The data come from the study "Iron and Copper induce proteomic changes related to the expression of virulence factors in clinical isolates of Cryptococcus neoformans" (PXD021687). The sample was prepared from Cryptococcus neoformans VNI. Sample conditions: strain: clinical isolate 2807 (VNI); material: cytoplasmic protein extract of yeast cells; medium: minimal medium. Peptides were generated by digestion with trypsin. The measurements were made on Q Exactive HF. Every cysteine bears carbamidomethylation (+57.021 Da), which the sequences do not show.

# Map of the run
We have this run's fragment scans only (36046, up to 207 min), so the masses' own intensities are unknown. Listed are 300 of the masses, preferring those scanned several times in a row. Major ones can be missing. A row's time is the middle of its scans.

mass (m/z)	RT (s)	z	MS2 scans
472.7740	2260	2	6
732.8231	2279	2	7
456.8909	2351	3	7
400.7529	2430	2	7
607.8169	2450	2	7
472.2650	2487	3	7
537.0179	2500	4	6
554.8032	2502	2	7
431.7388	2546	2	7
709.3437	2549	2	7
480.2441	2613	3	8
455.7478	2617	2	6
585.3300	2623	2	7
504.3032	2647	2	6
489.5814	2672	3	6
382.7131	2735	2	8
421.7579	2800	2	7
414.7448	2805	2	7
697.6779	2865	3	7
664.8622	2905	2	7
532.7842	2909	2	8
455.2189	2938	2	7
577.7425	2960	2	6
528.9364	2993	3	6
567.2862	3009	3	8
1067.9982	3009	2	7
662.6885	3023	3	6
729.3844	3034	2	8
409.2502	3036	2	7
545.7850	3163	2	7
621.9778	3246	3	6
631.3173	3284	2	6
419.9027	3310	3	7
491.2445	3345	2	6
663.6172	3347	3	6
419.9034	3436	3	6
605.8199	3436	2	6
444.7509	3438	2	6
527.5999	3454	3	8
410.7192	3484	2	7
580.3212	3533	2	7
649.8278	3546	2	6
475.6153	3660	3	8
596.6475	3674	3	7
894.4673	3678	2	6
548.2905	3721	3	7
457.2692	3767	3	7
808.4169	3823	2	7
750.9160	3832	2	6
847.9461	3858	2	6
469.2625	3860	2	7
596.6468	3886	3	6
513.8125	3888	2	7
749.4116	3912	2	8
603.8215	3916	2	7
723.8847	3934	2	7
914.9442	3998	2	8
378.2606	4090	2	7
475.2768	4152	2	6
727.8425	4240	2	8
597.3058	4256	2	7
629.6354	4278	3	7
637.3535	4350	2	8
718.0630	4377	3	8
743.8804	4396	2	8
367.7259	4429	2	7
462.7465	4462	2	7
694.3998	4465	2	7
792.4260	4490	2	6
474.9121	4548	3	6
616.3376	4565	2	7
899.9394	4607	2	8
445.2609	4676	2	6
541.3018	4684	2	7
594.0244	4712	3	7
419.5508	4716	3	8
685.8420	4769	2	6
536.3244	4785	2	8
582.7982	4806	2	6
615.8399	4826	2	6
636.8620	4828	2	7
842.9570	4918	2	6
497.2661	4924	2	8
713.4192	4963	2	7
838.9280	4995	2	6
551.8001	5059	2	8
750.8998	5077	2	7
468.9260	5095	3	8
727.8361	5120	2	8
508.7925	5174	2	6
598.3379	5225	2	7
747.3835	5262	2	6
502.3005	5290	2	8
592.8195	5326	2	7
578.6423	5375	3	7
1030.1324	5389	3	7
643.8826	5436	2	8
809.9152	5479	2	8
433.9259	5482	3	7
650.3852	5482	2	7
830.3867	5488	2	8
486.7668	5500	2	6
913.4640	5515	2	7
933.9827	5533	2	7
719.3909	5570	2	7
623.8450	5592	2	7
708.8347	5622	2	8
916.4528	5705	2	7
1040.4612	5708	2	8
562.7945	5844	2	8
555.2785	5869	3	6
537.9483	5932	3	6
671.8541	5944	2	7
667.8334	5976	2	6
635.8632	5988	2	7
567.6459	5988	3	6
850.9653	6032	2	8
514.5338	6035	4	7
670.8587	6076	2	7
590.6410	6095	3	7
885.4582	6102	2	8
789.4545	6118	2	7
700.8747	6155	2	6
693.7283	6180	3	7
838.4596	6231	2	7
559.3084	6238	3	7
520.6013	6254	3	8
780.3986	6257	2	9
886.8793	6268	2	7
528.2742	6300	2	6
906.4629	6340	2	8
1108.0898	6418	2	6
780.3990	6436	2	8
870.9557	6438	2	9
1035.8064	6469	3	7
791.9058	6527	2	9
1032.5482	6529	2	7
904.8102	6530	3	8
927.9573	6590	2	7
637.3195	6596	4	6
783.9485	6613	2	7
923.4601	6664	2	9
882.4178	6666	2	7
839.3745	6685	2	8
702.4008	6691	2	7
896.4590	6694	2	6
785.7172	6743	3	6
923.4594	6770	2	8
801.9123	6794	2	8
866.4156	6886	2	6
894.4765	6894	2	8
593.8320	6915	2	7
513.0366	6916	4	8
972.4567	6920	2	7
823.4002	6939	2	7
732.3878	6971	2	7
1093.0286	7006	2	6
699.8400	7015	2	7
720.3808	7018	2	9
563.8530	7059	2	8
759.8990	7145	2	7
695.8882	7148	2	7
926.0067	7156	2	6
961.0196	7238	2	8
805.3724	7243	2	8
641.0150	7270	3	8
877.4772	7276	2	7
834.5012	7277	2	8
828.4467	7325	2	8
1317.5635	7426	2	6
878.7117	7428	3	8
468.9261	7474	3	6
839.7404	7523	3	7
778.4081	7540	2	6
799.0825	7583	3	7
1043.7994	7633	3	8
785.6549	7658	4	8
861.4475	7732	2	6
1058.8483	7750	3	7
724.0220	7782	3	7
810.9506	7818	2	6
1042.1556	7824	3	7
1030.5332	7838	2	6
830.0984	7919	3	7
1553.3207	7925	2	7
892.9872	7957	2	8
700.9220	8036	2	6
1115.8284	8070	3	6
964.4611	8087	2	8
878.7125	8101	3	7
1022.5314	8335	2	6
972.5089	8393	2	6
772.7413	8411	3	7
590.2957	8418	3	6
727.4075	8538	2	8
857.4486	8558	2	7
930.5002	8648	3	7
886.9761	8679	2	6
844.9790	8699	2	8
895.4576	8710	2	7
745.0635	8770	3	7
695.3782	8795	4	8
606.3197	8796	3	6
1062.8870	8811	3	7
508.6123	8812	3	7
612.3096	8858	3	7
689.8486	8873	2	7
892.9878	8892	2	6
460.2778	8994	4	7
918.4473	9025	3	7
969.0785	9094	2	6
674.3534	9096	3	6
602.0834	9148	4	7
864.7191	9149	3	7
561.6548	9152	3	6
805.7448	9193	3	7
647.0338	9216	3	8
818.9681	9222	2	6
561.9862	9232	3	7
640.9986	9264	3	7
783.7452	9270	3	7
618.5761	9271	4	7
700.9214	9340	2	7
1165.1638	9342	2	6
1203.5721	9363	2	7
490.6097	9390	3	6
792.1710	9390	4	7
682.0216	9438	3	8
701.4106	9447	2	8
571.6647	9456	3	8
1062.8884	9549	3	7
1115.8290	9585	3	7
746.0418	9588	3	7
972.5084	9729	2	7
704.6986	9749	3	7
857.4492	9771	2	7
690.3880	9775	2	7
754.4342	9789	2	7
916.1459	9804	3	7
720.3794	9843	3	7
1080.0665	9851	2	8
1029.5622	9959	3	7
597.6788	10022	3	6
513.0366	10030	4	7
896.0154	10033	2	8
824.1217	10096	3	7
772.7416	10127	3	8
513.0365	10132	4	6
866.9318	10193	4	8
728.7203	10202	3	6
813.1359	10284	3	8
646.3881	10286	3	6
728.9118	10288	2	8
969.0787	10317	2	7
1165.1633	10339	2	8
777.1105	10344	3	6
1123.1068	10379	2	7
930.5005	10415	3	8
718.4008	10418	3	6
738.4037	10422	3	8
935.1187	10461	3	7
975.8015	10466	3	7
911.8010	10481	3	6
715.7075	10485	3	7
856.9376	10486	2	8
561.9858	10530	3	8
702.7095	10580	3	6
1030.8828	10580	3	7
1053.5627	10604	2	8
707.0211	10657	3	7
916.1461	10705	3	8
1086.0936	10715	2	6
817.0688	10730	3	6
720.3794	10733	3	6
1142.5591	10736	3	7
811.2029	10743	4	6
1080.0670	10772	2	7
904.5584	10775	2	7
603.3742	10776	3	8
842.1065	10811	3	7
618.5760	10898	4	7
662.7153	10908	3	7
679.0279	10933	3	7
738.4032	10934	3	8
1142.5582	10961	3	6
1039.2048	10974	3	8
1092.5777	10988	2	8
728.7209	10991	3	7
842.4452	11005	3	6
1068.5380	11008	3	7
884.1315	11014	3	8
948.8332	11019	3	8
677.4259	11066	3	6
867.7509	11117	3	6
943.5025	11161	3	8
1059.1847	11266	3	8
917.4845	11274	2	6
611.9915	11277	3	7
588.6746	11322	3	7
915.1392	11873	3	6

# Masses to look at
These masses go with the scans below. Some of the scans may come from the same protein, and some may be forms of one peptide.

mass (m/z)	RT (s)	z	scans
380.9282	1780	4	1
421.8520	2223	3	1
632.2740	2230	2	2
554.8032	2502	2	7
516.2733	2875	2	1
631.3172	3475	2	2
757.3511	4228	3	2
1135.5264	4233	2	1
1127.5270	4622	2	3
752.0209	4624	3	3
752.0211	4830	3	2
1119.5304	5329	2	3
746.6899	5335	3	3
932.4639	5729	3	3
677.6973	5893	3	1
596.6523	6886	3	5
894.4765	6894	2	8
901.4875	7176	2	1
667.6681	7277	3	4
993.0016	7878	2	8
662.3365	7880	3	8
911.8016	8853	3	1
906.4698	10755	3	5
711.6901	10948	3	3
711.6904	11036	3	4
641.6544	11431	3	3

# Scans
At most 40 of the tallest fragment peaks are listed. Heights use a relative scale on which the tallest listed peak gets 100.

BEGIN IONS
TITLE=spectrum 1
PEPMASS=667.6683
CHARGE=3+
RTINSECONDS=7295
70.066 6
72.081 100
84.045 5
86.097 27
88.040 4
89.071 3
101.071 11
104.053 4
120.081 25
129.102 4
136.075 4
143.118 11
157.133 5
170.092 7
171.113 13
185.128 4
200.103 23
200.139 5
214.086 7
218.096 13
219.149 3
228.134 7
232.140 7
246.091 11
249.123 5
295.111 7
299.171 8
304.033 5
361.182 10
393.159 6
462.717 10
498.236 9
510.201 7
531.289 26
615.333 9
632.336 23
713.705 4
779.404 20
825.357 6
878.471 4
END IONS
ID: FM(+15.99)SQPFAVAQVFTGIEGR
How sure: 0.99
Fragment annotation: immonium P (70.066) | immonium V (72.081) | immonium E-H2O (84.045) | immonium L/I (86.097) | immonium Q (101.071) | immonium M (104.053) | immonium F (120.081) | AV-CO internal (143.118) | AV internal (171.113) | AQ internal (200.103) | QV-CO internal (200.139) | QV internal (228.134) | y2 (232.140) | FT internal (249.123) | b2 (295.111) | VAQ internal (299.171) | y3 (361.182) | b4 (510.201) | y5 (531.289) | y12-H2O++ (615.333) | y6 (632.336) | y7 (779.404) | b7 (825.357) | y8 (878.471)

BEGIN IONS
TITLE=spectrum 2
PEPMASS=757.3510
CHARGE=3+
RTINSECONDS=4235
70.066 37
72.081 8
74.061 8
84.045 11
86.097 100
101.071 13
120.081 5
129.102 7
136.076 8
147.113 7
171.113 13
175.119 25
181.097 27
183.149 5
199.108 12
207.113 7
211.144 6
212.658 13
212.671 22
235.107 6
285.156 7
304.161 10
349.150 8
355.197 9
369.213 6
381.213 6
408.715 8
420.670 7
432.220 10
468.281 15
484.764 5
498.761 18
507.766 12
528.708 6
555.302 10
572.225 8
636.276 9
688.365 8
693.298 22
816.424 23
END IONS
ID: IPSAVGYQPTLSTDM(+15.99)GGM(+15.99)QER
How sure: 0.99
Fragment annotation: immonium P (70.066) | immonium V (72.081) | immonium T (74.061) | immonium E-H2O (84.045) | immonium L/I (86.097) | immonium Q (101.071) | immonium Y (136.076) | AV internal (171.113) | y1 (175.119) | PT-H2O internal (181.097) | a2 (183.149) | PT internal (199.108) | b2 (211.144) | y2 (304.161) | GYQ internal (349.150) | PSAV internal (355.197) | b4 (369.213) | y7++ (420.670) | y3 (432.220) | b5 (468.281) | y9++ (528.708) | y10++ (572.225) | y5 (636.276) | b7 (688.365) | y6 (693.298) | b8 (816.424)

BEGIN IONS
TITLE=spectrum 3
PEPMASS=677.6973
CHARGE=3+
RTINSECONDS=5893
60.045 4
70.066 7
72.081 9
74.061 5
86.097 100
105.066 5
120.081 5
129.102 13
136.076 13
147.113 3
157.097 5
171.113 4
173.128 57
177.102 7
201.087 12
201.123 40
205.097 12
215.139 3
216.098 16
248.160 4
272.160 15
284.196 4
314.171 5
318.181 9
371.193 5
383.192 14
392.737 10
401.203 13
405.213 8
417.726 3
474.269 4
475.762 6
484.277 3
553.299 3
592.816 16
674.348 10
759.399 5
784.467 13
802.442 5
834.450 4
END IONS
ID: SIAELGIYPAVDPLDSKSR
How sure: 0.90
Fragment annotation: a1 (60.045) | immonium P (70.066) | immonium V (72.081) | immonium L/I (86.097) | immonium Y (136.076) | LG internal (171.113) | a2 (173.128) | AE internal (201.087) | b2 (201.123) | b3 (272.160) | LGI internal (284.196) | IAE internal (314.171) | AELG internal (371.193) | b4-H2O (383.192) | b4 (401.203) | b6-H2O (553.299) | y11++ (592.816) | y12++ (674.348) | y14++ (759.399) | y7 (802.442)

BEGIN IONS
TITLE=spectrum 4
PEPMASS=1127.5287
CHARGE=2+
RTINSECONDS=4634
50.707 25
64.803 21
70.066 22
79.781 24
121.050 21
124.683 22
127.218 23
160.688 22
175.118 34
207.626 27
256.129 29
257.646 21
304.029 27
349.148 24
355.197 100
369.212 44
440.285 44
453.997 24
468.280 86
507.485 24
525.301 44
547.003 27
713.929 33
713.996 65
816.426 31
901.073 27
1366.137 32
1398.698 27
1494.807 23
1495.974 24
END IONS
Against scan 2, this peptide measures about 15.99 Da lighter. The peaks in common include scan 2's b4, b5, b8 and y1.
ID: IPSAVGYQPTLSTDM(+15.99)GGMQER
How sure: 0.65
Not ruled out: IPSAVGYQPTLSTDMGGM(+15.99)QER, 0.25
Fragment annotation (top candidate): immonium P (70.066) | y1 (175.118) | PSA internal (256.129) | GYQ internal (349.148) | PSAV internal (355.197) | b4 (369.212) | a5 (440.285) | b5 (468.280) | b6 (525.301) | b8 (816.426)

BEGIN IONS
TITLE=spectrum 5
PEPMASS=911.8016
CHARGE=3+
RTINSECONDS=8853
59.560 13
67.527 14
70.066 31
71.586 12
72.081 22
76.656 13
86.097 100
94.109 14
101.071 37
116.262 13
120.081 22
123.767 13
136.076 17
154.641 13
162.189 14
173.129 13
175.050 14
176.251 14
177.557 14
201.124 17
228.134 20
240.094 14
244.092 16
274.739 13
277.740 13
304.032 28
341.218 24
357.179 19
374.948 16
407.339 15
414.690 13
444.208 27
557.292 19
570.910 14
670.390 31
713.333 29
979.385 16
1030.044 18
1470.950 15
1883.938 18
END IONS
ID: SLQDIIAILGM(+15.99)DELSEEDKLTVER
How sure: 0.60
Not ruled out: something else, 0.40
Fragment annotation: immonium V (72.081) | immonium L/I (86.097) | immonium Q (101.071) | a2 (173.129) | b2 (201.124) | LQD internal (357.179) | b4 (444.208) | b5 (557.292) | b6 (670.390)

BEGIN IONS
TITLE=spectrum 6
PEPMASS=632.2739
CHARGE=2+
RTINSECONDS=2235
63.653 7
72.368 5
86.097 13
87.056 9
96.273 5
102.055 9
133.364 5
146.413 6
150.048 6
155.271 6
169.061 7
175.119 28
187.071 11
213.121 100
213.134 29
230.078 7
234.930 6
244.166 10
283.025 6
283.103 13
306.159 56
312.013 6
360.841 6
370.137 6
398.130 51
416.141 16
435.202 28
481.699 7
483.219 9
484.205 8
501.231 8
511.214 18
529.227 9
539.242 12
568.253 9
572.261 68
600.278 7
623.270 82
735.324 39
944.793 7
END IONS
ID: EGNDLYHEMR
How sure: 0.99
Fragment annotation: immonium L/I (86.097) | immonium N (87.056) | a1 (102.055) | b2-H2O (169.061) | y1 (175.119) | b2 (187.071) | ND internal (230.078) | b3-H2O (283.103) | y2 (306.159) | b4-H2O (398.130) | b4 (416.141) | y3 (435.202) | a5 (501.231) | b5-H2O (511.214) | b5 (529.227) | y8++ (539.242) | y4 (572.261) | p-H2O++ (623.270) | y5 (735.324)

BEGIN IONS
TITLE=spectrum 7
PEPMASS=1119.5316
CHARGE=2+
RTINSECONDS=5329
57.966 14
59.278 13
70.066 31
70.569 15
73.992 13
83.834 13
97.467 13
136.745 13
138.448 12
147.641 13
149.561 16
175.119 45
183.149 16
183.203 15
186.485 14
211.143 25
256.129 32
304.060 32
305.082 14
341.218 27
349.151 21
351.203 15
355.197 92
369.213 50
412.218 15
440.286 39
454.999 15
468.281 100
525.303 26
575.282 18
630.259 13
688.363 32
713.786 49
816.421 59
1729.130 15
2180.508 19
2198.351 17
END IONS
Against scan 2, the neutral mass is about 31.98 Da lighter. Shared peaks include scan 2's b2, b4, b5, b7, b8 and y1.
ID: IPSAVGYQPTLSTDMGGMQER
How sure: 0.90
Fragment annotation: immonium P (70.066) | y1 (175.119) | a2 (183.149) | b2 (211.143) | PSA internal (256.129) | a4 (341.218) | GYQ internal (349.151) | b4-H2O (351.203) | PSAV internal (355.197) | b4 (369.213) | PSAVG internal (412.218) | a5 (440.286) | b5 (468.281) | b6 (525.303) | PSAVGY internal (575.282) | b7 (688.363) | b8 (816.421)

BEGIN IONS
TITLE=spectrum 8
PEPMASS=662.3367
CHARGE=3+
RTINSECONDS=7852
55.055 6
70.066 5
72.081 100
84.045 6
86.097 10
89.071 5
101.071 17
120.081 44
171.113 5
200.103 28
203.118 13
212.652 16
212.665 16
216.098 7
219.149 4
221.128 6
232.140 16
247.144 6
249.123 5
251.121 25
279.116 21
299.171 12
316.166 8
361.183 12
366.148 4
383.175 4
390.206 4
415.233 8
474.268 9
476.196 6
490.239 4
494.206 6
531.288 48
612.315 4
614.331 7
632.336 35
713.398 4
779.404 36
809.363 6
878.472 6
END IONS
Relative to scan 1, the neutral mass is about 15.99 Da lighter. Recurring here: that scan's y2, y3, y5, y6, y7 and y8. Moved by the same mass: that scan's b2 to 279.116, b4 to 494.206, b7 to 809.363.
ID: FMSQPFAVAQVFTGIEGR
How sure: 0.99
Fragment annotation: immonium P (70.066) | immonium V (72.081) | immonium E-H2O (84.045) | immonium L/I (86.097) | immonium Q (101.071) | immonium F (120.081) | AV internal (171.113) | AQ internal (200.103) | SQ internal (216.098) | VF-CO internal (219.149) | FT-CO internal (221.128) | y2 (232.140) | VF internal (247.144) | FT internal (249.123) | a2 (251.121) | b2 (279.116) | VAQ internal (299.171) | PFA internal (316.166) | y3 (361.183) | b3 (366.148) | y7++ (390.206) | PFAV internal (415.233) | y4 (474.268) | b4-H2O (476.196) | b4 (494.206) | y5 (531.288) | y6-H2O (614.331) | y6 (632.336) | y7 (779.404) | b7 (809.363) | y8 (878.472)

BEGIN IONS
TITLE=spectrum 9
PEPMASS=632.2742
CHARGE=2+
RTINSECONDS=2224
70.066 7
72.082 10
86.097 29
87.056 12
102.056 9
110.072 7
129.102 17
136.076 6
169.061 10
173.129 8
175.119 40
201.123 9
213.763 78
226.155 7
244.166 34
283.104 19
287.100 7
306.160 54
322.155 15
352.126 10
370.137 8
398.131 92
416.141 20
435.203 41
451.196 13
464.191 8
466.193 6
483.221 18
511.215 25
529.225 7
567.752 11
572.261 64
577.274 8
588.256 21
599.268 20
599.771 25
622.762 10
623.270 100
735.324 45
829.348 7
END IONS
The same precursor as scan 6 and at about the same time. The peaks in common include that scan's b4, b5, y1, y2, y3, y4 and y5.
ID: EGNDLYHEMR
How sure: 0.99
Fragment annotation: immonium L/I (86.097) | immonium N (87.056) | a1 (102.056) | immonium H (110.072) | immonium Y (136.076) | b2-H2O (169.061) | y1 (175.119) | b3-H2O (283.104) | GND internal (287.100) | y2 (306.160) | b4-H2O (398.131) | b4 (416.141) | y3 (435.203) | b5-H2O (511.215) | b5 (529.225) | y9++ (567.752) | y4 (572.261) | p-H2O++ (623.270) | y5 (735.324) | b7 (829.348)

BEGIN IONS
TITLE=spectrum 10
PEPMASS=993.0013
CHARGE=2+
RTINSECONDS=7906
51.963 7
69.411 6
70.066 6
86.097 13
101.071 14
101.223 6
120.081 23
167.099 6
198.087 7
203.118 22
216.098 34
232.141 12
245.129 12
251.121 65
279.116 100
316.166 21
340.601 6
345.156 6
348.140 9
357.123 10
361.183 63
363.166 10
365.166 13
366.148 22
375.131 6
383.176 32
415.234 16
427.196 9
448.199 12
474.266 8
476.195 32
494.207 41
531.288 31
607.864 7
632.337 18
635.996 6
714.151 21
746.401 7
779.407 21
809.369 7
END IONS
Same neutral mass as scan 8, in a different charge state. The peaks in common include that scan's b4, b7, y2, y3, y4, y5, y6 and y7.
ID: FMSQPFAVAQVFTGIEGR
How sure: 0.99
Fragment annotation: immonium P (70.066) | immonium L/I (86.097) | immonium Q (101.071) | immonium F (120.081) | SQ-H2O internal (198.087) | SQ internal (216.098) | y2 (232.141) | PF internal (245.129) | a2 (251.121) | b2 (279.116) | PFA internal (316.166) | b3-H2O (348.140) | y3 (361.183) | b3 (366.148) | PFAV internal (415.234) | y4 (474.266) | b4-H2O (476.195) | b4 (494.207) | y5 (531.288) | y6 (632.337) | y14++ (746.401) | y7 (779.407) | b7 (809.369)

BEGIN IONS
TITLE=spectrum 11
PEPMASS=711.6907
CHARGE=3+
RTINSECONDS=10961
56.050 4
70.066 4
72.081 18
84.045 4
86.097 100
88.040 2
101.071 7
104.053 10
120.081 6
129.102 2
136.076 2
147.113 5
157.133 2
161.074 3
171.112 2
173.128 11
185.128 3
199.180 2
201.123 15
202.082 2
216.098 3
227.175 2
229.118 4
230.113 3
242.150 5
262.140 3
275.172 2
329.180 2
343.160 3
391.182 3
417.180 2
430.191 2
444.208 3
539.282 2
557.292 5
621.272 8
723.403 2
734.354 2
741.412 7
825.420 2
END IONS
ID: SLQDIIAILGMDELSE(+14.02)EDK
How sure: 0.80
Not ruled out: SLQDIIAILGMDELSEE(+14.02)DK, 0.05
Fragment annotation (top candidate): immonium E-H2O (84.045) | immonium L/I (86.097) | immonium D (88.040) | immonium Q (101.071) | immonium M (104.053) | y1-H2O (129.102) | y1 (147.113) | IA-CO internal (157.133) | LG internal (171.112) | a2 (173.128) | IA internal (185.128) | II-CO internal (199.180) | b2 (201.123) | II internal (227.175) | DI internal (229.118) | LQ internal (242.150) | y2 (262.140) | b3 (329.180) | y3 (391.182) | LGMD internal (417.180) | b4 (444.208) | b5-H2O (539.282) | b5 (557.292) | y5 (621.272) | b7-H2O (723.403) | y6 (734.354) | b7 (741.412)

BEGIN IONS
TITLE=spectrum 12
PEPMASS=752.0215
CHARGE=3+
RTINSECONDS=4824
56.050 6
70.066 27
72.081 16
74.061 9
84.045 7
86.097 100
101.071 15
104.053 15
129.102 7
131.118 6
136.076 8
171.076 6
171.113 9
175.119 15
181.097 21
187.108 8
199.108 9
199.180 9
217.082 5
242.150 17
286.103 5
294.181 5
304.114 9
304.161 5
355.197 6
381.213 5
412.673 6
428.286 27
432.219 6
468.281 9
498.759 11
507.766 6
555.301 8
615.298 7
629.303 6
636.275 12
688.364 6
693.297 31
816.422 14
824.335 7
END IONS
Against scan 2, the neutral mass is about 15.99 Da lighter. Shared peaks include scan 2's b5, b7, b8, y1, y2, y3, y5 and y6. Shifted by that mass, divided by the ion's charge: that scan's y7++ to 412.673.
ID: IPSAVGYQPTLSTDMGGM(+15.99)QER
How sure: 0.90
Fragment annotation: immonium P (70.066) | immonium V (72.081) | immonium T (74.061) | immonium E-H2O (84.045) | immonium L/I (86.097) | immonium Q (101.071) | immonium M (104.053) | immonium Y (136.076) | AV internal (171.113) | y1 (175.119) | PT-H2O internal (181.097) | PT internal (199.108) | TD internal (217.082) | STD-H2O internal (286.103) | STD internal (304.114) | y2 (304.161) | PSAV internal (355.197) | y7++ (412.673) | y3 (432.219) | b5 (468.281) | PTLSTD internal (615.298) | y6-CH4SO (629.303) | y5 (636.275) | b7 (688.364) | y6 (693.297) | b8 (816.422) | y7 (824.335)

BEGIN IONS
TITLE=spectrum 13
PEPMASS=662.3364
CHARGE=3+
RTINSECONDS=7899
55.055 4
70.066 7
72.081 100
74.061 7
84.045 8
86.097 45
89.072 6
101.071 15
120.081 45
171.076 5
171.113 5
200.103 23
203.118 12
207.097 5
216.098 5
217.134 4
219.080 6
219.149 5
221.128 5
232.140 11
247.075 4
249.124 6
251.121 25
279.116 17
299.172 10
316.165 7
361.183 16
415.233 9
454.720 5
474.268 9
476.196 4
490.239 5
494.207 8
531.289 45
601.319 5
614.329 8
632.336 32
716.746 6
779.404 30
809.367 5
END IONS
Same neutral mass as scan 10, at another charge and at about the same time. Shared peaks include that scan's b4, b7, y2, y3, y4, y5, y6 and y7.
ID: FMSQPFAVAQVFTGIEGR
How sure: 0.99
Fragment annotation: immonium P (70.066) | immonium V (72.081) | immonium T (74.061) | immonium E-H2O (84.045) | immonium L/I (86.097) | immonium Q (101.071) | immonium F (120.081) | AV internal (171.113) | AQ internal (200.103) | SQ internal (216.098) | MS internal (219.080) | FT-CO internal (221.128) | y2 (232.140) | FT internal (249.124) | a2 (251.121) | b2 (279.116) | VAQ internal (299.172) | PFA internal (316.165) | y3 (361.183) | PFAV internal (415.233) | y4 (474.268) | b4-H2O (476.196) | b4 (494.207) | y5 (531.289) | y6-H2O (614.329) | y6 (632.336) | y7 (779.404) | b7 (809.367)

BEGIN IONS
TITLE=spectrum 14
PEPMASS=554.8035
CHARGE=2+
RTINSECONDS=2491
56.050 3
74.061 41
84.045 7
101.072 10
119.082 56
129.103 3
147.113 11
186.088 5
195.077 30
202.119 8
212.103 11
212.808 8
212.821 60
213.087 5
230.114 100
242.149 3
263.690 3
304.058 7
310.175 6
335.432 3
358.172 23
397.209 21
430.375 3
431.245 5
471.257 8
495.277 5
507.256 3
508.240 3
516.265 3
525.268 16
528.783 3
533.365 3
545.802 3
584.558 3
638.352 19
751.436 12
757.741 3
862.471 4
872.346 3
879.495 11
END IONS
ID: TQQILQSYK
How sure: 0.99
Fragment annotation: a1 (74.061) | immonium Q-NH3 (84.045) | immonium Q (101.072) | y1-H2O (129.103) | y1 (147.113) | a2 (202.119) | b2-H2O (212.103) | b2-NH3 (213.087) | b2 (230.114) | QI internal (242.149) | y2 (310.175) | b3 (358.172) | y3 (397.209) | y7-H2O++ (431.245) | b4 (471.257) | y8-H2O++ (495.277) | y4-H2O (507.256) | y4-NH3 (508.240) | y4 (525.268) | p-H2O++ (545.802) | y5 (638.352) | y6 (751.436) | y7-NH3 (862.471) | y7 (879.495)

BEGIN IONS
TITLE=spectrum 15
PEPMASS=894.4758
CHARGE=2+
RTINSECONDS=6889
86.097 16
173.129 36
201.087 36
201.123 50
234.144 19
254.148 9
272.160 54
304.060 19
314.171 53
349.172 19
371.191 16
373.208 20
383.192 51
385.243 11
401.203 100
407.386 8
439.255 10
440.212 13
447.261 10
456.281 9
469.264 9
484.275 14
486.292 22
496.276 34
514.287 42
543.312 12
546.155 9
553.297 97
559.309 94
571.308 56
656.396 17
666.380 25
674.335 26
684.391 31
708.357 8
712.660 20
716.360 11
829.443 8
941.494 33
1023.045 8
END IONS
Relative to scan 3, this peptide measures about 243.13 Da lighter. Shared peaks include that scan's b2, b3 and b4. Moved by the same mass: scan 3's y7 to 559.309 (y5 here).
ID: SIAELGIYPAVDPLDSK
How sure: 0.99
Fragment annotation: immonium L/I (86.097) | a2 (173.129) | AE internal (201.087) | b2 (201.123) | y2 (234.144) | b3-H2O (254.148) | b3 (272.160) | IAE internal (314.171) | y3 (349.172) | AELG internal (371.191) | a4 (373.208) | b4-H2O (383.192) | b4 (401.203) | LGIY internal (447.261) | a5 (486.292) | b5-H2O (496.276) | b5 (514.287) | a6 (543.312) | b6-H2O (553.297) | y5 (559.309) | b6 (571.308) | a7 (656.396) | b7-H2O (666.380) | y6 (674.335) | b7 (684.391) | b8-H2O (829.443) | y9 (941.494)

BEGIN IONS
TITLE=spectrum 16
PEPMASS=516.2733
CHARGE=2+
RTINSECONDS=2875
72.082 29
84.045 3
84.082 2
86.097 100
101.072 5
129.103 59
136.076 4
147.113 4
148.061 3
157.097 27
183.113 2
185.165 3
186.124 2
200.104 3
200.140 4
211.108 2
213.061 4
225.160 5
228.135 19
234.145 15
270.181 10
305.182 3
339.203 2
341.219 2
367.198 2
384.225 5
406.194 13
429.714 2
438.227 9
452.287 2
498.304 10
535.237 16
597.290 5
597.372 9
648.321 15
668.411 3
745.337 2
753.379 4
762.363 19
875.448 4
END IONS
ID: GVINLEGDSK
How sure: 0.99
Fragment annotation: immonium V (72.082) | immonium E-H2O (84.045) | immonium K-NH3 (84.082) | immonium L/I (86.097) | a2 (129.103) | y1 (147.113) | b2 (157.097) | IN-CO internal (200.140) | IN internal (228.135) | y2 (234.145) | b3 (270.181) | INL internal (341.219) | b4-NH3 (367.198) | b4 (384.225) | y4 (406.194) | y8-NH3++ (429.714) | y8++ (438.227) | y5 (535.237) | y6 (648.321) | y7-NH3 (745.337) | y7 (762.363) | y8 (875.448)

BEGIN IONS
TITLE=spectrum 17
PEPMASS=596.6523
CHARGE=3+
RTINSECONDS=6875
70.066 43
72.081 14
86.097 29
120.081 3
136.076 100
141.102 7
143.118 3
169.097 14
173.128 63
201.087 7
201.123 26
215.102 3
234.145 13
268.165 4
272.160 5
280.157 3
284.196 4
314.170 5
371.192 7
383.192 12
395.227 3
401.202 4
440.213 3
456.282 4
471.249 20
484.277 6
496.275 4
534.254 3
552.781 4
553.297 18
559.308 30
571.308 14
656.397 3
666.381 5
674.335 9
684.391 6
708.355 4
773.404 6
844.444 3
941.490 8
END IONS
Same neutral mass as scan 15, at another charge and at about the same time. The peaks in common include scan 15's b3, b4, b6, b7, y2, y5, y6 and y9.
ID: SIAELGIYPAVDPLDSK
How sure: 0.99
Fragment annotation: immonium P (70.066) | immonium V (72.081) | immonium L/I (86.097) | immonium Y (136.076) | PA-CO internal (141.102) | PA internal (169.097) | a2 (173.128) | AE internal (201.087) | b2 (201.123) | VD internal (215.102) | y2 (234.145) | PAV internal (268.165) | b3 (272.160) | y5++ (280.157) | LGI internal (284.196) | IAE internal (314.170) | AELG internal (371.192) | b4-H2O (383.192) | b4 (401.202) | y9++ (471.249) | b5-H2O (496.275) | y10++ (552.781) | b6-H2O (553.297) | y5 (559.308) | b6 (571.308) | a7 (656.397) | b7-H2O (666.381) | y6 (674.335) | b7 (684.391) | y7 (773.404) | y8 (844.444) | y9 (941.490)

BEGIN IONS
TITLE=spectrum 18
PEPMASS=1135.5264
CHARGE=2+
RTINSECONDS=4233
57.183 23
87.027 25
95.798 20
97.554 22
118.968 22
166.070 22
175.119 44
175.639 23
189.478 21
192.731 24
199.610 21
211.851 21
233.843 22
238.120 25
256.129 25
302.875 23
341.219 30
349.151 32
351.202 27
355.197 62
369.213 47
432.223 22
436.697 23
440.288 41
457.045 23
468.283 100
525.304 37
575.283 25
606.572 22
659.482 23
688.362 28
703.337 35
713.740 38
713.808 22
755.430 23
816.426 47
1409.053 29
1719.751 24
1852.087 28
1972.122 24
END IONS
The same neutral mass as scan 2, at another charge and at about the same time. The peaks in common include scan 2's b4, b5, b7, b8, y1 and y3.
ID: IPSAVGYQPTLSTDM(+15.99)GGM(+15.99)QER
How sure: 0.90
Fragment annotation: y1 (175.119) | PSA-H2O internal (238.120) | PSA internal (256.129) | a4 (341.219) | GYQ internal (349.151) | b4-H2O (351.202) | PSAV internal (355.197) | b4 (369.213) | y3 (432.223) | a5 (440.288) | b5 (468.283) | b6 (525.304) | PSAVGY internal (575.283) | b7 (688.362) | b8 (816.426)

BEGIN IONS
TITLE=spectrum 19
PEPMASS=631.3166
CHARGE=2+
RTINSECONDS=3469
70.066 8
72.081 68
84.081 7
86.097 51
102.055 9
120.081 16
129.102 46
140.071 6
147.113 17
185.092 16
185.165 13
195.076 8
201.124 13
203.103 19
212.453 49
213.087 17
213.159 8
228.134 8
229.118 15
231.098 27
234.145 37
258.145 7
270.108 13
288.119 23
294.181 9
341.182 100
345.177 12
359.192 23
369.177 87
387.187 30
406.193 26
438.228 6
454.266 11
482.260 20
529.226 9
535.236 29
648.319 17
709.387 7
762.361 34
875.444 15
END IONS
Against scan 16, the neutral mass is about 230.09 Da heavier. The peaks in common include that scan's y1, y2, y4, y5, y6, y7, y8 and y8++. Moved by the same mass: scan 16's b2 to 387.187 (b4 here).
ID: ETGVINLEGDSK
How sure: 0.99
Fragment annotation: immonium V (72.081) | immonium K-NH3 (84.081) | immonium L/I (86.097) | a1 (102.055) | y1-H2O (129.102) | y1 (147.113) | VI-CO internal (185.165) | a2 (203.103) | b2-H2O (213.087) | VI internal (213.159) | IN internal (228.134) | b2 (231.098) | y2 (234.145) | TGV internal (258.145) | b3-H2O (270.108) | b3 (288.119) | a4 (359.192) | b4-H2O (369.177) | b4 (387.187) | y4 (406.193) | y8++ (438.228) | b5-H2O (482.260) | y5 (535.236) | y6 (648.319) | b7-H2O (709.387) | y7 (762.361) | y8 (875.444)

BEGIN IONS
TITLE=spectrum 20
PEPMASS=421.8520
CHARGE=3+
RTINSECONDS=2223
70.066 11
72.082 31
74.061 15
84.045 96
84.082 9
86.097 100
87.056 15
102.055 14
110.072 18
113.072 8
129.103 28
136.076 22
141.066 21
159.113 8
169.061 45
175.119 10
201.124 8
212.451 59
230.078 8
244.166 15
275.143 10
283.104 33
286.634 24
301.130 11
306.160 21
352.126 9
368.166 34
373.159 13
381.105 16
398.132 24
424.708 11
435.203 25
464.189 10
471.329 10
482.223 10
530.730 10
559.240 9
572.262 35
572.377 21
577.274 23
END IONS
Same neutral mass as scan 9, in a different charge state and at about the same time. Shared peaks include scan 9's y1, y2, y3 and y4.
ID: EGNDLYHEMR
How sure: 0.99
Fragment annotation: immonium E-H2O (84.045) | immonium L/I (86.097) | immonium N (87.056) | a1 (102.055) | immonium H (110.072) | immonium Y (136.076) | b2-H2O (169.061) | y1 (175.119) | ND internal (230.078) | b3-H2O (283.104) | y4++ (286.634) | YH internal (301.130) | y2 (306.160) | y5++ (368.166) | b4-H2O (398.132) | y6++ (424.708) | y3 (435.203) | y7++ (482.223) | y8-NH3++ (530.730) | y9-NH3++ (559.240) | y4 (572.262)

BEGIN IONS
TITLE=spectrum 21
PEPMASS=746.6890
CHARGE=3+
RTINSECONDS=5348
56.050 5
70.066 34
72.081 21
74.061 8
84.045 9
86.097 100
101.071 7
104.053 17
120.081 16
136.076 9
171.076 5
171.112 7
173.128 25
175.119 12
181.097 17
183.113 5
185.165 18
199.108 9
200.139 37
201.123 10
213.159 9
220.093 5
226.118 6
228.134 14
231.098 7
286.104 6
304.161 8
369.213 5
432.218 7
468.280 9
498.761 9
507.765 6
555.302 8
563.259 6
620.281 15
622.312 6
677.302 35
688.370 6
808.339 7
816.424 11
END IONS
The same neutral mass as scan 7, at another charge and at about the same time. Recurring here: scan 7's b4, b5, b7, b8 and y1.
ID: IPSAVGYQPTLSTDMGGMQER
How sure: 0.98
Fragment annotation: immonium P (70.066) | immonium V (72.081) | immonium T (74.061) | immonium E-H2O (84.045) | immonium L/I (86.097) | immonium Q (101.071) | immonium M (104.053) | immonium Y (136.076) | AV internal (171.112) | LS-CO internal (173.128) | y1 (175.119) | PT-H2O internal (181.097) | LS-H2O internal (183.113) | PT internal (199.108) | LS internal (201.123) | QP internal (226.118) | AVG internal (228.134) | y2 (304.161) | b4 (369.213) | y3 (432.218) | b5 (468.280) | y4 (563.259) | y5 (620.281) | y6 (677.302) | b7 (688.370) | y7 (808.339) | b8 (816.424)

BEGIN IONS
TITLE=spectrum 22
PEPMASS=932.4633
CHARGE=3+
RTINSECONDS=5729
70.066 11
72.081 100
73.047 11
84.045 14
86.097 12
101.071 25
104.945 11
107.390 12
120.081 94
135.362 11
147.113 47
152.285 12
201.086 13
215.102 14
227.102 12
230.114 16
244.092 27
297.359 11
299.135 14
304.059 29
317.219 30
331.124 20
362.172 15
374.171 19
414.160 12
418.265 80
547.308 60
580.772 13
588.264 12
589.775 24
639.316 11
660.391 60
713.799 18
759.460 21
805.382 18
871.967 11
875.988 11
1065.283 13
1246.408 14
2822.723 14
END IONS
ID: EAPIHADAPEFVDQSTQAEVLETGIK
How sure: 0.90
Fragment annotation: immonium P (70.066) | immonium V (72.081) | immonium E-H2O (84.045) | immonium L/I (86.097) | immonium Q (101.071) | immonium F (120.081) | y1 (147.113) | b2 (201.086) | VD internal (215.102) | PE internal (227.102) | TQ internal (230.114) | DQ internal (244.092) | y3 (317.219) | DQS internal (331.124) | FVD internal (362.172) | PEF internal (374.171) | y4 (418.265) | y5 (547.308) | b11-H2O++ (580.772) | PEFVD internal (588.264) | b11++ (589.775) | b12++ (639.316) | y6 (660.391) | y7 (759.460) | b8 (805.382)

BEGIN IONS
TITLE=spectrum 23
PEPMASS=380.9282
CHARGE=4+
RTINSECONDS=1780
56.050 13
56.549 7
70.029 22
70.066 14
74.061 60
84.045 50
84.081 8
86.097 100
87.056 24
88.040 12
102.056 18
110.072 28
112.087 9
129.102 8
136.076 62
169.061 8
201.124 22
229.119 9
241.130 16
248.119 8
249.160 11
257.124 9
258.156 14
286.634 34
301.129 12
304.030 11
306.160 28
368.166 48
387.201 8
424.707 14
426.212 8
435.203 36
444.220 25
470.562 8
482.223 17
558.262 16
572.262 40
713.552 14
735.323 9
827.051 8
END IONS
Against scan 20, this peptide measures about 257.15 Da heavier. Recurring here: scan 20's y2, y3, y4, y4++, y5++, y6++ and y7++.
ID: TREGNDLYHEMR
How sure: 0.99
Fragment annotation: a1 (74.061) | immonium E-H2O (84.045) | immonium L/I (86.097) | immonium N (87.056) | immonium D (88.040) | immonium E (102.056) | immonium H (110.072) | immonium R-NH3 (112.087) | immonium Y (136.076) | DL-CO internal (201.124) | DL internal (229.119) | b2-NH3 (241.130) | b2 (258.156) | y4++ (286.634) | YH internal (301.129) | y2 (306.160) | y5++ (368.166) | b3 (387.201) | y6++ (424.707) | b4-H2O (426.212) | y3 (435.203) | b4 (444.220) | y7++ (482.223) | b5 (558.262) | y4 (572.262) | y5 (735.323)

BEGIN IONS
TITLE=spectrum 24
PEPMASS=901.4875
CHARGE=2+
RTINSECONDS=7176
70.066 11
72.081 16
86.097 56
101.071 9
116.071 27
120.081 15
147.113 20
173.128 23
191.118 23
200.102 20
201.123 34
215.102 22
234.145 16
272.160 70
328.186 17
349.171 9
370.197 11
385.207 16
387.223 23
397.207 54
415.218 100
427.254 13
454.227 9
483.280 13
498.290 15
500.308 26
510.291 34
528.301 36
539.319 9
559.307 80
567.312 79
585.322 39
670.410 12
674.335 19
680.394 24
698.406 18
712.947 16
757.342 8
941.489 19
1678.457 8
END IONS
Relative to scan 15, this peptide measures about 14.02 Da heavier. The peaks in common include that scan's b2, b3, y2, y3, y5, y6 and y9. Moved by the same mass: that scan's b4 to 415.218, b5 to 528.301, b6 to 585.322, b7 to 698.406.
ID: SIAE(+14.02)LGIYPAVDPLDSK
How sure: 0.90
Fragment annotation: immonium P (70.066) | immonium V (72.081) | immonium L/I (86.097) | y1 (147.113) | a2 (173.128) | b2 (201.123) | AE(+14.02) internal (215.102) | y2 (234.145) | b3 (272.160) | IAE(+14.02) internal (328.186) | y3 (349.171) | AE(+14.02)LG internal (385.207) | a4 (387.223) | b4-H2O (397.207) | b4 (415.218) | E(+14.02)LGI internal (427.254) | a5 (500.308) | b5-H2O (510.291) | b5 (528.301) | y5 (559.307) | b6-H2O (567.312) | b6 (585.322) | a7 (670.410) | y6 (674.335) | b7-H2O (680.394) | b7 (698.406) | y9 (941.489)

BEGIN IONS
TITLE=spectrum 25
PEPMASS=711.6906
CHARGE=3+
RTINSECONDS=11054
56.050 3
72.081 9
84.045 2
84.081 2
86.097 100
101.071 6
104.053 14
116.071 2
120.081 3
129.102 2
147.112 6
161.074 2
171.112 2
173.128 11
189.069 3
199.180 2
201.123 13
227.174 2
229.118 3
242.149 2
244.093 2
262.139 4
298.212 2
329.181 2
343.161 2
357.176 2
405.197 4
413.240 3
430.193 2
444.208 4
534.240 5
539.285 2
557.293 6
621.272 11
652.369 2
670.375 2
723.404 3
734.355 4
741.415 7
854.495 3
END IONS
ID: SLQDIIAILGMDELSEE(+14.02)DK
How sure: 0.85
Not ruled out: something else, 0.15
Fragment annotation: immonium E-H2O (84.045) | immonium K-NH3 (84.081) | immonium L/I (86.097) | immonium Q (101.071) | immonium M (104.053) | y1-H2O (129.102) | y1 (147.112) | GM-CO internal (161.074) | LG internal (171.112) | a2 (173.128) | GM internal (189.069) | II-CO internal (199.180) | b2 (201.123) | II internal (227.174) | DI internal (229.118) | LQ internal (242.149) | QD internal (244.093) | y2 (262.139) | IIA internal (298.212) | b3 (329.181) | LQD internal (357.176) | y3 (405.197) | DIIA internal (413.240) | b4 (444.208) | y4 (534.240) | b5-H2O (539.285) | b5 (557.293) | y5 (621.272) | b6-H2O (652.369) | b6 (670.375) | b7-H2O (723.404) | y6 (734.355) | b7 (741.415) | b8 (854.495)

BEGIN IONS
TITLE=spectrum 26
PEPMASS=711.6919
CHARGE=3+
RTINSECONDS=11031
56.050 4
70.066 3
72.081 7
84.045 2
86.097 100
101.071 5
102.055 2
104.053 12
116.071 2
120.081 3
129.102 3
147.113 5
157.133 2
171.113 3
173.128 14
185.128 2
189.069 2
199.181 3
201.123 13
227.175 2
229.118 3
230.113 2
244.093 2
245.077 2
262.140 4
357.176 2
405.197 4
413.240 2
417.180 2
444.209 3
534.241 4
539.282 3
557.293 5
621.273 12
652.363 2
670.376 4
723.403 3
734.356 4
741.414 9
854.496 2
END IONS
The same precursor as scan 25 and at about the same time. Recurring here: scan 25's b7, b8, y1, y2, y3, y4, y5 and y6.
ID: SLQDIIAILGMDELSEE(+14.02)DK
How sure: 0.80
Not ruled out: SLQDIIAILGMDELSE(+14.02)EDK, 0.05
Fragment annotation (top candidate): immonium E-H2O (84.045) | immonium L/I (86.097) | immonium Q (101.071) | immonium E (102.055) | immonium M (104.053) | y1-H2O (129.102) | y1 (147.113) | IA-CO internal (157.133) | LG internal (171.113) | a2 (173.128) | IA internal (185.128) | GM internal (189.069) | II-CO internal (199.181) | b2 (201.123) | II internal (227.175) | DI internal (229.118) | QD internal (244.093) | DE internal (245.077) | y2 (262.140) | LQD internal (357.176) | y3 (405.197) | DIIA internal (413.240) | LGMD internal (417.180) | b4 (444.209) | y4 (534.241) | b5-H2O (539.282) | b5 (557.293) | y5 (621.273) | b6-H2O (652.363) | b6 (670.376) | b7-H2O (723.403) | y6 (734.356) | b7 (741.414) | b8 (854.496)

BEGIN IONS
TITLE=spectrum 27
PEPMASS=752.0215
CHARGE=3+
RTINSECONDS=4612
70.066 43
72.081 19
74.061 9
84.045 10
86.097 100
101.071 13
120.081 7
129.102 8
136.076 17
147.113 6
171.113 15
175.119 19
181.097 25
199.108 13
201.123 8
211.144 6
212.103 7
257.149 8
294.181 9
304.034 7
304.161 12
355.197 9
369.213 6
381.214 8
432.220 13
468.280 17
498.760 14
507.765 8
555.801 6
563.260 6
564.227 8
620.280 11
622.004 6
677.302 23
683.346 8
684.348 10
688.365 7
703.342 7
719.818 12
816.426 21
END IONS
Same precursor as scan 12, but 4 min earlier. A modification may sit on another residue here, which would move the fragments between the two sites. Shared peaks include scan 12's b5, b7, b8, y1, y2 and y3.
ID: IPSAVGYQPTLSTDM(+15.99)GGMQER
How sure: 0.99
Fragment annotation: immonium P (70.066) | immonium V (72.081) | immonium T (74.061) | immonium E-H2O (84.045) | immonium L/I (86.097) | immonium Q (101.071) | immonium Y (136.076) | AV internal (171.113) | y1 (175.119) | PT-H2O internal (181.097) | PT internal (199.108) | LS internal (201.123) | b2 (211.144) | y2 (304.161) | PSAV internal (355.197) | b4 (369.213) | y3 (432.220) | b5 (468.280) | y4 (563.260) | y10++ (564.227) | y5 (620.280) | y6 (677.302) | b7 (688.365) | y13++ (719.818) | b8 (816.426)

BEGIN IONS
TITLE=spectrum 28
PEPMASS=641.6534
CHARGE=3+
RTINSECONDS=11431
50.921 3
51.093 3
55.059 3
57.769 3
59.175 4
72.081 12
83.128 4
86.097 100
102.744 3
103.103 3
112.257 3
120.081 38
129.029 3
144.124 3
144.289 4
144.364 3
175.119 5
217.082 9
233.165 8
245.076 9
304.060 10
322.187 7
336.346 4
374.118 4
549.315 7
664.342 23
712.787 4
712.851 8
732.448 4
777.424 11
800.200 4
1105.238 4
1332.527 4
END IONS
ID: DEEGQDVLLFIDNIFR
How sure: 0.90
Fragment annotation: immonium V (72.081) | immonium L/I (86.097) | immonium F (120.081) | y1 (175.119) | a2 (217.082) | b2 (245.076) | y2 (322.187) | b3 (374.118) | y4 (549.315) | y5 (664.342) | y6 (777.424)

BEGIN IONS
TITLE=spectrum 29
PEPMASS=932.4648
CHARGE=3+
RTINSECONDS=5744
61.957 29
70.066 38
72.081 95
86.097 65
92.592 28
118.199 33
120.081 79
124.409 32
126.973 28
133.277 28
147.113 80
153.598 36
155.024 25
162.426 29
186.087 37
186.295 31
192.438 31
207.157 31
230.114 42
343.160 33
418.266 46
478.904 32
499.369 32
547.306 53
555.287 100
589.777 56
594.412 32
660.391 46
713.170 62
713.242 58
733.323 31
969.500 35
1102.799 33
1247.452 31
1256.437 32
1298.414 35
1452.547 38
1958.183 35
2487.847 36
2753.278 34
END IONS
Same precursor as scan 22 and at about the same time. Shared peaks include scan 22's b11++, y1, y4, y5 and y6.
ID: EAPIHADAPEFVDQSTQAEVLETGIK
How sure: 0.60
Not ruled out: something else, 0.40
Fragment annotation: immonium P (70.066) | immonium V (72.081) | immonium L/I (86.097) | immonium F (120.081) | y1 (147.113) | VDQ internal (343.160) | y4 (418.266) | y5 (547.306) | b11++ (589.777) | y6 (660.391)

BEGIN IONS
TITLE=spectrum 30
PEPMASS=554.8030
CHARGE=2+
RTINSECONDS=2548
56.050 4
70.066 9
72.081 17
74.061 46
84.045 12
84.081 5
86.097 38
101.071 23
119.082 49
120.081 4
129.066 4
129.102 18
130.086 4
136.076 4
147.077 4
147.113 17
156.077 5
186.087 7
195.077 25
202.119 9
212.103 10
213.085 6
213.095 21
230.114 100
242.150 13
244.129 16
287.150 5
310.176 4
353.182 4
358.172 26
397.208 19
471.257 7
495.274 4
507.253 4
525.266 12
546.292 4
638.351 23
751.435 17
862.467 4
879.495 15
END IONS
The same precursor as scan 14. Shared peaks include that scan's b4, y1, y2, y3, y4, y5, y6 and y7.
ID: TQQILQSYK
How sure: 0.99
Fragment annotation: a1 (74.061) | immonium Q-NH3 (84.045) | immonium K-NH3 (84.081) | immonium L/I (86.097) | immonium Q (101.071) | y1-H2O (129.102) | y1-NH3 (130.086) | immonium Y (136.076) | y1 (147.113) | a2 (202.119) | b2-H2O (212.103) | b2-NH3 (213.085) | b2 (230.114) | QI internal (242.150) | y2 (310.176) | b3 (358.172) | y3 (397.208) | b4 (471.257) | y8-H2O++ (495.274) | y4-H2O (507.253) | y4 (525.266) | p-NH3++ (546.292) | y5 (638.351) | y6 (751.435) | y7-NH3 (862.467) | y7 (879.495)

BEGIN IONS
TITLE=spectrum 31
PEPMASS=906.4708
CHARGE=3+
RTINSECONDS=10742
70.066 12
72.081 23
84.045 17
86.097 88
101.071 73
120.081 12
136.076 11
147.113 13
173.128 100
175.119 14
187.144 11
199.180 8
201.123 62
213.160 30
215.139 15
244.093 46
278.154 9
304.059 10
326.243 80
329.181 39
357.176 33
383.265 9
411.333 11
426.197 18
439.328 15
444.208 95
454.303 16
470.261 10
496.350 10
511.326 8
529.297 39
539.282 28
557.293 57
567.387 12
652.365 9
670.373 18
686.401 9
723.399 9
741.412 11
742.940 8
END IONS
Compared with scan 25, this peptide measures about 584.34 Da heavier. Recurring here: that scan's b2, b3, b4, b5, b6 and b7.
ID: SLQDIIAILGMDELSEEDKLTVER
How sure: 0.90
Fragment annotation: immonium V (72.081) | immonium E-H2O (84.045) | immonium L/I (86.097) | immonium Q (101.071) | a2 (173.128) | y1 (175.119) | LT-CO internal (187.144) | b2 (201.123) | LT internal (215.139) | QD internal (244.093) | b3 (329.181) | LQD internal (357.176) | b4-H2O (426.197) | b4 (444.208) | LQDI internal (470.261) | a5 (529.297) | b5-H2O (539.282) | b5 (557.293) | b6-H2O (652.365) | b6 (670.373) | b7-H2O (723.399) | b7 (741.412)

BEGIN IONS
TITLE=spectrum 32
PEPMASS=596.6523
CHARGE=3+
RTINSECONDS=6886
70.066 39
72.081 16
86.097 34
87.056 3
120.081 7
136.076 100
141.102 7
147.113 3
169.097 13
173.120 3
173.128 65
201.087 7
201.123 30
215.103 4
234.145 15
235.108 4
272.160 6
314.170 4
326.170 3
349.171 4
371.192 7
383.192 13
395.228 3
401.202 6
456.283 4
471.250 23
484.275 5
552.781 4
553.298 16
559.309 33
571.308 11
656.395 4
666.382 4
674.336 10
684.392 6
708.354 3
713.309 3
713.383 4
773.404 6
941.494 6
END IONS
The same precursor as scan 17 and at about the same time. The peaks in common include scan 17's b7, y2, y5, y6, y7, y9, y9++ and y10++.
ID: SIAELGIYPAVDPLDSK
How sure: 0.99
Fragment annotation: immonium P (70.066) | immonium V (72.081) | immonium L/I (86.097) | immonium Y (136.076) | PA-CO internal (141.102) | y1 (147.113) | PA internal (169.097) | a2 (173.128) | AE internal (201.087) | b2 (201.123) | VD internal (215.103) | y2 (234.145) | b3 (272.160) | IAE internal (314.170) | DPL internal (326.170) | y3 (349.171) | AELG internal (371.192) | b4-H2O (383.192) | b4 (401.202) | y9++ (471.250) | y10++ (552.781) | b6-H2O (553.298) | y5 (559.309) | b6 (571.308) | a7 (656.395) | b7-H2O (666.382) | y6 (674.336) | b7 (684.392) | y7 (773.404) | y9 (941.494)

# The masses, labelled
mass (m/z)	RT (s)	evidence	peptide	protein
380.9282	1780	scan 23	TREGNDLYHEMR	ATP synthase subunit beta (J9VPP7)
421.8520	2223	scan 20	EGNDLYHEMR	ATP synthase subunit beta (J9VPP7)
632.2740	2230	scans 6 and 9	EGNDLYHEMR	ATP synthase subunit beta (J9VPP7)
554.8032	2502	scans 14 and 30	TQQILQSYK	ATP synthase subunit beta (J9VPP7)
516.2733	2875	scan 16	GVINLEGDSK	ATP synthase subunit beta (J9VPP7)
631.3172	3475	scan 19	ETGVINLEGDSK	ATP synthase subunit beta (J9VPP7)
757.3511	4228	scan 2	IPSAVGYQPTLSTDM(+15.99)GGM(+15.99)QER	ATP synthase subunit beta (J9VPP7)
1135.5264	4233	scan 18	IPSAVGYQPTLSTDM(+15.99)GGM(+15.99)QER	ATP synthase subunit beta (J9VPP7)
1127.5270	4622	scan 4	IPSAVGYQPTLSTDM(+15.99)GGMQER (site uncertain)	ATP synthase subunit beta (J9VPP7)
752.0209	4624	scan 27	IPSAVGYQPTLSTDM(+15.99)GGMQER	ATP synthase subunit beta (J9VPP7)
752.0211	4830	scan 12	IPSAVGYQPTLSTDMGGM(+15.99)QER	ATP synthase subunit beta (J9VPP7)
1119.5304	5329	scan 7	IPSAVGYQPTLSTDMGGMQER	ATP synthase subunit beta (J9VPP7)
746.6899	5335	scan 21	IPSAVGYQPTLSTDMGGMQER	ATP synthase subunit beta (J9VPP7)
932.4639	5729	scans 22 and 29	EAPIHADAPEFVDQSTQAEVLETGIK	ATP synthase subunit beta (J9VPP7)
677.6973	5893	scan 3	SIAELGIYPAVDPLDSKSR	ATP synthase subunit beta (J9VPP7)
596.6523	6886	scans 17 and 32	SIAELGIYPAVDPLDSK	ATP synthase subunit beta (J9VPP7)
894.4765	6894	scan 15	SIAELGIYPAVDPLDSK	ATP synthase subunit beta (J9VPP7)
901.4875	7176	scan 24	SIAE(+14.02)LGIYPAVDPLDSK	ATP synthase subunit beta (J9VPP7)
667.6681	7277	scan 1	FM(+15.99)SQPFAVAQVFTGIEGR	ATP synthase subunit beta (J9VPP7)
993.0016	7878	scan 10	FMSQPFAVAQVFTGIEGR	ATP synthase subunit beta (J9VPP7)
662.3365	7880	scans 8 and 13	FMSQPFAVAQVFTGIEGR	ATP synthase subunit beta (J9VPP7)
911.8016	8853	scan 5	SLQDIIAILGM(+15.99)DELSEEDKLTVER (uncertain)	ATP synthase subunit beta (J9VPP7), if the peptide is right
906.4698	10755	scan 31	SLQDIIAILGMDELSEEDKLTVER	ATP synthase subunit beta (J9VPP7)
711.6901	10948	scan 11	SLQDIIAILGMDELSE(+14.02)EDK (site uncertain)	ATP synthase subunit beta (J9VPP7)
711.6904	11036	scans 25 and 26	SLQDIIAILGMDELSEE(+14.02)DK	ATP synthase subunit beta (J9VPP7)
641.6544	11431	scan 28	DEEGQDVLLFIDNIFR	ATP synthase subunit beta (J9VPP7)

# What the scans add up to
- Scans 1, 2, 3, 4, 6, 7, 8, 9, 10, 11, 12, 13, 14, 15, 16, 17, 18, 19, 20, 21, 22, 23, 24, 25, 26, 27, 28, 30, 31 and 32: 13 peptides of ATP synthase subunit beta (CNAG_05918, J9VPP7). These scans cover residues 182-207, 259-282, 313-328, 343-363, 406-424, 442-474 and 481-498 of its 547 residues. Scans 5 and 29 may belong here too.